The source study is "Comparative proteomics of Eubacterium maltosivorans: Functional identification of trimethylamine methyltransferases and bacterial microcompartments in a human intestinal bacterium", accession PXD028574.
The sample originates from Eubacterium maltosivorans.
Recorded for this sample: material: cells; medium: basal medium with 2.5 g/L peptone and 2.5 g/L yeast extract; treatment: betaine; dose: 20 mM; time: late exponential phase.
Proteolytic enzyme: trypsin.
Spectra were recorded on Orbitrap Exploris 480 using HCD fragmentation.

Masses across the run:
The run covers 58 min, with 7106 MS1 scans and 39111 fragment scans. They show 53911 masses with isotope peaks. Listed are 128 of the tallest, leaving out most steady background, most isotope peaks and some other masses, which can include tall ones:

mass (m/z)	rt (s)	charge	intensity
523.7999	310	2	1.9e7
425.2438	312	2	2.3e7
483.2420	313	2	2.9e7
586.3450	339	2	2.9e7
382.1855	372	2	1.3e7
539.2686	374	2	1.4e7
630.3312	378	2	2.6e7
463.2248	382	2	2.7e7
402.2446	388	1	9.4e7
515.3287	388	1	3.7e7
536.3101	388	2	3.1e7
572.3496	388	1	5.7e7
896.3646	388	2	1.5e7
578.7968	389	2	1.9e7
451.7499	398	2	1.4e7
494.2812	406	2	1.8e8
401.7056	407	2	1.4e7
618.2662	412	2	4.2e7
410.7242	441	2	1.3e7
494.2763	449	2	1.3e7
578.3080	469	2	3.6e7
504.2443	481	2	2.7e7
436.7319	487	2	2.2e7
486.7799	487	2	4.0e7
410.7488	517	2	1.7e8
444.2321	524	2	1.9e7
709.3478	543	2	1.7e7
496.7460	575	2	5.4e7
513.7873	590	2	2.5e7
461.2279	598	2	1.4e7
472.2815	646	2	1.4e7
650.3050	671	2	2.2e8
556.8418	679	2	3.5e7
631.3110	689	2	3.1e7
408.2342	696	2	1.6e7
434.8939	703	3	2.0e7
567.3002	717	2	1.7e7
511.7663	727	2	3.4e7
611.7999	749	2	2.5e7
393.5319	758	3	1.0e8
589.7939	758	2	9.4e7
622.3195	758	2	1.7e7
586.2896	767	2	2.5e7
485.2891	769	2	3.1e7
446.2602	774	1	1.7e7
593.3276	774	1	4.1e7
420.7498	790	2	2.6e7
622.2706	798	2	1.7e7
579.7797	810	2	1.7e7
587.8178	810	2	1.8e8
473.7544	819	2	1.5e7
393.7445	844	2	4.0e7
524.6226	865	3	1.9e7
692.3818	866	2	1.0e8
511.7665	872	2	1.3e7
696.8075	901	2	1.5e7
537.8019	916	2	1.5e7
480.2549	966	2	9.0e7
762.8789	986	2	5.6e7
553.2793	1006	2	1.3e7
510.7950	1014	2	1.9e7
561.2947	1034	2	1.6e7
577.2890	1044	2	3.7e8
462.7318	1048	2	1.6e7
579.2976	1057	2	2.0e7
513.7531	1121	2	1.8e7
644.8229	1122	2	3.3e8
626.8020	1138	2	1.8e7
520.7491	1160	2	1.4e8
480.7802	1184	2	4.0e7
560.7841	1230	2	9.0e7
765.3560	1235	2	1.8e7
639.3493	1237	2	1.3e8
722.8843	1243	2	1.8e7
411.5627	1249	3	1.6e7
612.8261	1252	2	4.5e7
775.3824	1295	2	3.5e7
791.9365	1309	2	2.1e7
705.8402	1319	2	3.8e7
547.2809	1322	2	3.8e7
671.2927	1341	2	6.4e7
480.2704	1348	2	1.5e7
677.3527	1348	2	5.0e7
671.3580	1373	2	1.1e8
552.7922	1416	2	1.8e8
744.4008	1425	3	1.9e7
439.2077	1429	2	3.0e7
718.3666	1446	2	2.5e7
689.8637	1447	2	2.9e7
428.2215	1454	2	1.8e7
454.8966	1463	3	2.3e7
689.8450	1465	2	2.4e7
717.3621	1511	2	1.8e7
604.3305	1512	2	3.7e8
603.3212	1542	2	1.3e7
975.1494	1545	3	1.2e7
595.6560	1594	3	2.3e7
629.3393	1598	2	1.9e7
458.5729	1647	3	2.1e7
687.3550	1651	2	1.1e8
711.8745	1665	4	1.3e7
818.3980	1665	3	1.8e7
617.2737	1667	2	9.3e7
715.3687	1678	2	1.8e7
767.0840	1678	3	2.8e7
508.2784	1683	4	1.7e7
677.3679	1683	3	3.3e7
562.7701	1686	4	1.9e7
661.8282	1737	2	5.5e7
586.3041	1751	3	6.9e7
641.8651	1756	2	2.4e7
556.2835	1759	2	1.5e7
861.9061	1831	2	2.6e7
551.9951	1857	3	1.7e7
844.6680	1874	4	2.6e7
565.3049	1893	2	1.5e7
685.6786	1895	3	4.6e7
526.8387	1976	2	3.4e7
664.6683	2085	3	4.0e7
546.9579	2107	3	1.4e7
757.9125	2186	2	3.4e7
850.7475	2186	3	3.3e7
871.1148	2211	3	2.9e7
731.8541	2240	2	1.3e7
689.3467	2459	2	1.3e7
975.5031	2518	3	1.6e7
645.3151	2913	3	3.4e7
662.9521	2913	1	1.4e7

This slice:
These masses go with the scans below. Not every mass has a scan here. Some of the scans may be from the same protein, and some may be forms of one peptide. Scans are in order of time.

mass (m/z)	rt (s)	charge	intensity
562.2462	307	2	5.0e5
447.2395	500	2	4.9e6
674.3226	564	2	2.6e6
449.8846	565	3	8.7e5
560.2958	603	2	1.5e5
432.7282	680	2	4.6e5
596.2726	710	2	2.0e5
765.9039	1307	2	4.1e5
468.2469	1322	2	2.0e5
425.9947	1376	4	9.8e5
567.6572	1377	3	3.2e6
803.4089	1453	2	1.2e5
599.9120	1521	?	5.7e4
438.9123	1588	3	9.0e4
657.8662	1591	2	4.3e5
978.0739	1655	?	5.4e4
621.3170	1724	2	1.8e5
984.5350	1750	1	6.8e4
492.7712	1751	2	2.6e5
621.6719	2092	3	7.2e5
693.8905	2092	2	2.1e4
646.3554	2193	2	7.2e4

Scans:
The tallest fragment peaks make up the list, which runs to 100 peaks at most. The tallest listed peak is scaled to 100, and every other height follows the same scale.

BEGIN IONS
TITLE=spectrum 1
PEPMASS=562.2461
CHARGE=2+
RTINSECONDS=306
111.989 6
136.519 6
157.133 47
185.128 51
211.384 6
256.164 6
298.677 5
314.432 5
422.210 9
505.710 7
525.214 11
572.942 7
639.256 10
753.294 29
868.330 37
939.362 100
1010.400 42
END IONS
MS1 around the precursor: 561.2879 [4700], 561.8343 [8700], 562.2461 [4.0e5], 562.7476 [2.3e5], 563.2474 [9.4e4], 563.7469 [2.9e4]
Candidate: LAADNNCC(pam)TK
P(correct): 0.70
From: Glycerol dehydrogenase (gldA, A0A4P9CCR6), if the peptide is right
Fragment matches:
157.133: a2
185.128: b2
256.164: b3
422.210: y3
505.710: y9^2
525.214: y4
639.256: y5
753.294: y6
868.330: y7
939.362: y8
1010.400: y9

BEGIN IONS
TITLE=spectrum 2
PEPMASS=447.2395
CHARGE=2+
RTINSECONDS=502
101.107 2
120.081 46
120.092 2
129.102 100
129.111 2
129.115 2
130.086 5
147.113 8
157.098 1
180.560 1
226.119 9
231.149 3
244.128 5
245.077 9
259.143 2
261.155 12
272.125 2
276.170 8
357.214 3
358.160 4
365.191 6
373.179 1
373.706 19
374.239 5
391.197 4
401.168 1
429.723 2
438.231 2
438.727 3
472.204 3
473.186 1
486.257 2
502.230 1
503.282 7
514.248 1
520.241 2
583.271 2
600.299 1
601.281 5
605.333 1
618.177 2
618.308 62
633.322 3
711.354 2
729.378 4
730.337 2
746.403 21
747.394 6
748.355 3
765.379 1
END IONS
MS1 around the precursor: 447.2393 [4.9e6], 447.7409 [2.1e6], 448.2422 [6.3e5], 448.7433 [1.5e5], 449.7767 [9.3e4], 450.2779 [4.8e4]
Candidate: FKDELNK
P(correct): 0.99
From: HU family DNA-binding protein (CPZ25_009200, A0A4P9C9X5)
Fragment matches:
101.107: immonium K
120.081: immonium F
129.102: y1-18
130.086: y1-17
147.113: y1
244.128: y2-17
245.077: DE internal
259.143: b2-17
261.155: y2
276.170: b2
357.214: y3-17
358.160: DEL internal
365.191: y6-17^2
373.706: y6^2
374.239: y3
391.197: b3
438.231: precursor-18^2
438.727: precursor-17^2
472.204: DELN internal
486.257: y4-17
502.230: b4-18
503.282: y4
520.241: b4
600.299: y5-18
601.281: y5-17
618.308: y5
633.322: b5
729.378: y6-17
730.337: b6-17
746.403: y6

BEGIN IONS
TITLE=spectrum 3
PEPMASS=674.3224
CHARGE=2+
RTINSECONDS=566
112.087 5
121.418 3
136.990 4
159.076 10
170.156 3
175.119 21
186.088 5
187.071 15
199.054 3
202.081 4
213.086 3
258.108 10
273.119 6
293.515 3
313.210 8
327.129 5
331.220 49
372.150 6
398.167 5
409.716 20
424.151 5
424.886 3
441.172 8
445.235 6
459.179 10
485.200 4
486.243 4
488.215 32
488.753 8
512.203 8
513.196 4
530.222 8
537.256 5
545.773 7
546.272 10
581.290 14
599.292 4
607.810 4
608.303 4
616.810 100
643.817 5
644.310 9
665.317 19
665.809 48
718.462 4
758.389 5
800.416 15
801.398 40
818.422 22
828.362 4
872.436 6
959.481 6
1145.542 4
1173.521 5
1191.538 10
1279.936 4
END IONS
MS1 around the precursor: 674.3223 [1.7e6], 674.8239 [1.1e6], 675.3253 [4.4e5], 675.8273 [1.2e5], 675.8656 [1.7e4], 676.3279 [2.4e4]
Candidate: DAANSAPAFGDRR
P(correct): 0.99
From: Delta-aminolevulinic acid dehydratase (CPZ25_016795, A0A4P9CDF0)
Fragment matches:
112.087: immonium R-17
159.076: a2
175.119: y1
186.088: AN internal
187.071: b2
202.081: NS internal
258.108: b3
273.119: ANS internal
313.210: y2-18
331.220: y2
372.150: b4
409.716: y7^2
441.172: b5-18
445.235: y8^2
459.179: b5
486.243: y4-17
488.215: PAFGD internal
488.753: y9^2
513.196: b6-17
530.222: b6
537.256: y10-17^2
545.773: y10^2
581.290: y11^2
607.810: y12-18^2
616.810: y12^2
644.310: PAFGDR internal
665.317: precursor-18^2
665.809: precursor-17^2
800.416: y7-18
801.398: y7-17
818.422: y7
872.436: y8-17
1173.521: b12

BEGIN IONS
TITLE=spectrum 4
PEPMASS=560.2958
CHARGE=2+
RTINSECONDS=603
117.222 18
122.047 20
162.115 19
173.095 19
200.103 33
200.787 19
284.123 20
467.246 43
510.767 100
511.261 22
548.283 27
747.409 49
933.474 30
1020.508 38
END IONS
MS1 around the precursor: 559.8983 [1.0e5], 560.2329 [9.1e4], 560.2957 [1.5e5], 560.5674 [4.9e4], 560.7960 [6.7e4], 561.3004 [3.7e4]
Candidate: VSDAAKEMLR
P(correct): 0.90
From: Formylmethanofuran dehydrogenase (CPZ25_003720, A0A4P9C788)
Fragment matches:
284.123: b3-18
467.246: y8^2
510.767: y9^2
548.283: y4
747.409: y6
933.474: y8
1020.508: y9

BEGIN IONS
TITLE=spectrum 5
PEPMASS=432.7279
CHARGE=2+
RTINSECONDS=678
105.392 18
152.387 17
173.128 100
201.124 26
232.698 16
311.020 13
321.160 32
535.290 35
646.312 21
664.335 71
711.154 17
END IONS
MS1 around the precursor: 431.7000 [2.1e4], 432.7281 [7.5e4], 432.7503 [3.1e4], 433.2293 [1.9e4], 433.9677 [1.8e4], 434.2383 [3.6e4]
Candidate: SLETLC(pam)K
P(correct): 0.75
From: Delta-aminolevulinic acid dehydratase (CPZ25_016795, A0A4P9CDF0), if the peptide is right
Fragment matches:
173.128: a2
201.124: b2
321.160: y2
535.290: y4
646.312: y5-18
664.335: y5

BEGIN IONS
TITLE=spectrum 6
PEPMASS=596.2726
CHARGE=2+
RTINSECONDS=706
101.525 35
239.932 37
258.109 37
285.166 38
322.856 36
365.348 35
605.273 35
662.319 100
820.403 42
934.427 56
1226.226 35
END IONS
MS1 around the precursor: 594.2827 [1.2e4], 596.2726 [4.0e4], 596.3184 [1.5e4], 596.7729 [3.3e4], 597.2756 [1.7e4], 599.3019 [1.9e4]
Candidate: DAANSAPAFGDR
P(correct): 0.90
From: Delta-aminolevulinic acid dehydratase (CPZ25_016795, A0A4P9CDF0)
Fragment matches:
258.109: b3
662.319: y6
820.403: y8
934.427: y9

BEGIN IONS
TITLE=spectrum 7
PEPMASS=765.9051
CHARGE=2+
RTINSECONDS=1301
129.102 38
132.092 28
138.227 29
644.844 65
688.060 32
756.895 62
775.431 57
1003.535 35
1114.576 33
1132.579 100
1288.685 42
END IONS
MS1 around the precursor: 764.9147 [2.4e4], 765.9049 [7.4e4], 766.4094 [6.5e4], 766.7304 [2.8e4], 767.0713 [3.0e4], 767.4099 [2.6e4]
Candidate: ELGVEEVTEEKIR
P(correct): 0.90
From: Glycerol dehydrogenase (gldA, A0A4P9CCR6)
Fragment matches:
644.844: y11^2
756.895: precursor-18^2
775.431: y6
1003.535: y8
1114.576: y9-18
1132.579: y9
1288.685: y11

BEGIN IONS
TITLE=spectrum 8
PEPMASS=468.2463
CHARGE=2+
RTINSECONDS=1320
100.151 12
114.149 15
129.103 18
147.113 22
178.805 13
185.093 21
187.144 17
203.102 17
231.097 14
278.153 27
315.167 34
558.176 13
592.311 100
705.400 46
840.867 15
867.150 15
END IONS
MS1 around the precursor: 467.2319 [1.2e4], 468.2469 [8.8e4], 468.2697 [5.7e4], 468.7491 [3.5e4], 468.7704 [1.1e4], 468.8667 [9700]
Candidate: (ac)-STLKADMK
P(correct): 0.75
From: TetR/AcrR family transcriptional regulator (CPZ25_000410, A0A4V1GLH7), if the peptide is right
Fragment matches:
129.103: y1-18
147.113: y1
203.102: a2
231.097: b2
278.153: y2
315.167: KAD internal
592.311: y5
705.400: y6

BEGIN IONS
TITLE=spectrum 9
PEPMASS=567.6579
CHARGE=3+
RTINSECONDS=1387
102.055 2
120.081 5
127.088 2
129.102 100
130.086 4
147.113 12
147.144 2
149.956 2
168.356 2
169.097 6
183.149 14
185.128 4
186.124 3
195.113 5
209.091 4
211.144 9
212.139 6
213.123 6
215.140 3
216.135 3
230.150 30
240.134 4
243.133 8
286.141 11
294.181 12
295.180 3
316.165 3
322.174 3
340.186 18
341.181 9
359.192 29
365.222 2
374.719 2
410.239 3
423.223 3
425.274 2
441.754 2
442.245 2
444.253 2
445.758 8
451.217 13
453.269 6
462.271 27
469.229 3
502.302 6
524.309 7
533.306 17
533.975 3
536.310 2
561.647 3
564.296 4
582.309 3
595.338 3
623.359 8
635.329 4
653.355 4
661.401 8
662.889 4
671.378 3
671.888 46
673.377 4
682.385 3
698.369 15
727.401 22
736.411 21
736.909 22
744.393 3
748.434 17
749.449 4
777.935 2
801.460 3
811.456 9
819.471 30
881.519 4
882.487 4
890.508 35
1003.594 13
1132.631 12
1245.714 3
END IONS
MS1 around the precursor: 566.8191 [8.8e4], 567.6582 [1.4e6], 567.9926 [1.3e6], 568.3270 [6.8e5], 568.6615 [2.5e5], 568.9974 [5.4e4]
Candidate: TKEPIEIAASKAPAFK
P(correct): 0.99
From: HU family DNA-binding protein (CPZ25_009200, A0A4P9C9X5)
Fragment matches:
102.055: immonium E
120.081: immonium F
129.102: y1-18
130.086: y1-17
147.113: y1
169.097: AP internal
183.149: PI-28 internal
185.128: IA internal
211.144: PI internal
212.139: b2-18
213.123: b2-17
215.140: IE-28 internal
216.135: SK internal
230.150: b2
240.134: APA internal
243.133: IE internal
294.181: y2
316.165: PAF internal
322.174: EPI-18 internal
340.186: EPI internal
341.181: b3-18
359.192: b3
365.222: y3
374.719: y7^2
410.239: y8^2
441.754: b8^2
445.758: y9^2
453.269: PIEI internal
462.271: y4
469.229: EPIE internal
502.302: y10^2
524.309: PIEIA internal
533.306: y5
533.975: y15^3
561.647: precursor-18^3
623.359: y12^2
661.401: y6
662.889: y13-18^2
671.888: y13^2
698.369: b6
727.401: y14-18^2
736.411: y14^2
736.909: y14^2 M+1
748.434: y7
777.935: b15^2
801.460: y8-18
811.456: b7
819.471: y8
882.487: b8
890.508: y9
1003.594: y10
1132.631: y11
1245.714: y12

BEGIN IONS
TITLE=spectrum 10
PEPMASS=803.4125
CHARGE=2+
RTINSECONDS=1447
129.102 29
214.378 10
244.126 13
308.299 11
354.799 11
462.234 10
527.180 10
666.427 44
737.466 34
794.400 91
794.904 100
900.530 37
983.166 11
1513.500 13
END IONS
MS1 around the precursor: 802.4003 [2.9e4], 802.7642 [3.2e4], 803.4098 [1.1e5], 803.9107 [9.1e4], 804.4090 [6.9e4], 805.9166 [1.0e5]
Candidate: unknown

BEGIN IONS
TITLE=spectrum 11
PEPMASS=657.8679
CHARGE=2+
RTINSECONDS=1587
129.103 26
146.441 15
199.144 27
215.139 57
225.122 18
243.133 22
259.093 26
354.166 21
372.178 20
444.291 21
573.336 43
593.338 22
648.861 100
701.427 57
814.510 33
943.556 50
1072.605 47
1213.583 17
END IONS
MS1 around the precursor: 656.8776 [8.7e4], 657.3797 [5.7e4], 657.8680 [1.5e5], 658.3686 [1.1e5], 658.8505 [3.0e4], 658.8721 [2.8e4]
Candidate: ELEELKELGVR
P(correct): 0.99
From: Delta-aminolevulinic acid dehydratase (CPZ25_016795, A0A4P9CDF0)
Fragment matches:
215.139: a2
225.122: b2-18
243.133: b2
259.093: EE internal
354.166: b3-18
372.178: b3
444.291: y4
573.336: y5
593.338: y10^2
648.861: precursor-18^2
701.427: y6
814.510: y7
943.556: y8
1072.605: y9

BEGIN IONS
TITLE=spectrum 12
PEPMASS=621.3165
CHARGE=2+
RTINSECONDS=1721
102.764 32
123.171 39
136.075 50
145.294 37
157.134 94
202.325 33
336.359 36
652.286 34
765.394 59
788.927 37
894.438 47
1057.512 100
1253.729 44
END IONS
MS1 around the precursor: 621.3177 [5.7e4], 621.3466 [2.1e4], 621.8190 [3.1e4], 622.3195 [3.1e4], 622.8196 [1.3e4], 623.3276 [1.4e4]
Candidate: AIYESMLC(pam)IK
P(correct): 0.35
From: Delta-aminolevulinic acid dehydratase (CPZ25_016795, A0A4P9CDF0), if the peptide is right
Fragment matches:
136.075: immonium Y
157.134: a2
765.394: y6
894.438: y7
1057.512: y8

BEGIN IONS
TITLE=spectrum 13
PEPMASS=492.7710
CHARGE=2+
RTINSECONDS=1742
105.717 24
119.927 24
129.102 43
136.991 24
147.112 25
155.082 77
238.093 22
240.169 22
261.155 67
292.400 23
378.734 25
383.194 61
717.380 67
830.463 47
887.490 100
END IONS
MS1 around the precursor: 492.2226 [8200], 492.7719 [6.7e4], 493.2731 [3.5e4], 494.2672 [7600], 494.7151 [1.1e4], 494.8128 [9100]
Candidate: PGIDVLENK
P(correct): 0.99
From: Phosphoglycerate kinase (pgk, A0A4V1GMC8)
Fragment matches:
129.102: y1-18
147.112: y1
155.082: b2
240.169: a3
261.155: y2
383.194: b4
717.380: y6
830.463: y7
887.490: y8

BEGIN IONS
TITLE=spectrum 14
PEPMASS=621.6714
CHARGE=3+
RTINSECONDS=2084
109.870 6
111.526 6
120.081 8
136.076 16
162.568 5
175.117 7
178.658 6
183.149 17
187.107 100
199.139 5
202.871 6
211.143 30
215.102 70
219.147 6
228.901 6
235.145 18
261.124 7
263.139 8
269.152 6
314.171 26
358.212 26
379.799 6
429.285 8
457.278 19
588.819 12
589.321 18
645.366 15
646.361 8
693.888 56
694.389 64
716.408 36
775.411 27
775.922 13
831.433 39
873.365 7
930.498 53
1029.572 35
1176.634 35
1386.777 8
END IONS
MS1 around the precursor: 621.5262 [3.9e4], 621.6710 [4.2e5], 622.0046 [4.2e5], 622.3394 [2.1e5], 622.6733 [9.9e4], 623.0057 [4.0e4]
Candidate: DVVYPLFVVDGENIKR
P(correct): 0.99
From: Delta-aminolevulinic acid dehydratase (CPZ25_016795, A0A4P9CDF0)
Fragment matches:
120.081: immonium F
136.076: immonium Y
175.117: y1
183.149: PL-28 internal
187.107: a2
211.143: PL internal
215.102: b2
235.145: VY-28 internal
261.124: YP internal
263.139: VY internal
314.171: b3
358.212: PLF internal
457.278: PLFV internal
588.819: y10^2
589.321: y10^2 M+1
645.366: y11^2
693.888: y12^2
694.389: y12^2 M+1
716.408: y6
775.411: y13^2
831.433: y7
930.498: y8
1029.572: y9
1176.634: y10
1386.777: y12

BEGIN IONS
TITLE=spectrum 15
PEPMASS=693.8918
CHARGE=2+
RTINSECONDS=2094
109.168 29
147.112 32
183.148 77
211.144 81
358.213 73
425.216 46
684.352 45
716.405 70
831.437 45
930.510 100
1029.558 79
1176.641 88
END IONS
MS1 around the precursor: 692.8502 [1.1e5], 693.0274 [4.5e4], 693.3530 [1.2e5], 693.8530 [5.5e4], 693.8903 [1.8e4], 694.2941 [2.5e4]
Against scan 14, this peptide measures about 476.22 Da lighter. The two peak together, so the shorter may have broken off the longer in the ion source. The peaks in common include scan 14's y6, y7, y8 and y10.
Candidate: PLFVVDGENIKR
P(correct): 0.90
From: Delta-aminolevulinic acid dehydratase (CPZ25_016795, A0A4P9CDF0)
Fragment matches:
183.148: a2
211.144: b2
358.213: b3
716.405: y6
831.437: y7
930.510: y8
1176.641: y10

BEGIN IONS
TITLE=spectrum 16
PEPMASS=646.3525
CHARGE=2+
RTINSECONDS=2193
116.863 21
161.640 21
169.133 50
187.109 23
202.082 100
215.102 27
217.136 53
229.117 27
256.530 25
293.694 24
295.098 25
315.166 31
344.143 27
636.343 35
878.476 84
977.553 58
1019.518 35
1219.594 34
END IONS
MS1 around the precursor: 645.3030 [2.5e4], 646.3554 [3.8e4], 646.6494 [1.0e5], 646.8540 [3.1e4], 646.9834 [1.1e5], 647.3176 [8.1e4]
Candidate: SNIVEISNLFR
P(correct): 0.90
From: Acetolactate synthase small subunit (CPZ25_006610, A0A4P9C6H8)
Fragment matches:
202.082: b2
229.117: VE internal
315.166: b3
636.343: y5
878.476: y7
977.553: y8

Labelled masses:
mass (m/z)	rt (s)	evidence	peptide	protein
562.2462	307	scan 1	LAADNNCC(pam)TK (uncertain)	gldA, if the peptide is right
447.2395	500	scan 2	FKDELNK	HU family DNA-binding protein (A0A4P9C9X5)
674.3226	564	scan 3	DAANSAPAFGDRR	Delta-aminolevulinic acid dehydratase (A0A4P9CDF0)
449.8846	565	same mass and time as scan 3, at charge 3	DAANSAPAFGDRR	Delta-aminolevulinic acid dehydratase (A0A4P9CDF0)
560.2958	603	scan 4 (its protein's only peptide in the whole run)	VSDAAKEMLR	Formylmethanofuran dehydrogenase (A0A4P9C788) (rests on one peptide)
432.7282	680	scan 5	SLETLC(pam)K (uncertain)	Delta-aminolevulinic acid dehydratase (A0A4P9CDF0), if the peptide is right
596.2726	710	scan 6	DAANSAPAFGDR	Delta-aminolevulinic acid dehydratase (A0A4P9CDF0)
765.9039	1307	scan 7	ELGVEEVTEEKIR	gldA
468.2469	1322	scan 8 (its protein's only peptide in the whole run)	(ac)-STLKADMK (uncertain)	TetR/AcrR family transcriptional regulator (A0A4V1GLH7), if the peptide is right (rests on one peptide)
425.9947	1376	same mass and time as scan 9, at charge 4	TKEPIEIAASKAPAFK	HU family DNA-binding protein (A0A4P9C9X5)
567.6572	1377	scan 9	TKEPIEIAASKAPAFK	HU family DNA-binding protein (A0A4P9C9X5)
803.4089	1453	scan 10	unlabelled	-
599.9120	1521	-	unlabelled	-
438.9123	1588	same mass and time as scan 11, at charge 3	ELEELKELGVR	Delta-aminolevulinic acid dehydratase (A0A4P9CDF0)
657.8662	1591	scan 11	ELEELKELGVR	Delta-aminolevulinic acid dehydratase (A0A4P9CDF0)
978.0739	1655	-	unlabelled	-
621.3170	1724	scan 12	AIYESMLC(pam)IK (only a guess)	Delta-aminolevulinic acid dehydratase (A0A4P9CDF0), if the peptide is right
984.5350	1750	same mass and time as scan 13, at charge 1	PGIDVLENK	pgk
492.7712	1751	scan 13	PGIDVLENK	pgk
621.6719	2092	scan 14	DVVYPLFVVDGENIKR	Delta-aminolevulinic acid dehydratase (A0A4P9CDF0)
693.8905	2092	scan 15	PLFVVDGENIKR	Delta-aminolevulinic acid dehydratase (A0A4P9CDF0)
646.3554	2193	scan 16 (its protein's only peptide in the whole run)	SNIVEISNLFR	Acetolactate synthase small subunit (A0A4P9C6H8) (rests on one peptide)

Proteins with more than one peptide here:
- Scans 2 and 9: 2 peptides of HU family DNA-binding protein (CPZ25_009200, A0A4P9C9X5). These scans cover residues 65-80 and 85-91 of its 91 residues.
- Scans 3, 6, 11, 14 and 15: 5 peptides of Delta-aminolevulinic acid dehydratase (CPZ25_016795, A0A4P9CDF0). These scans cover residues 25-40, 59-69 and 202-214 of its 321 residues. Scans 5 and 12 may belong here too.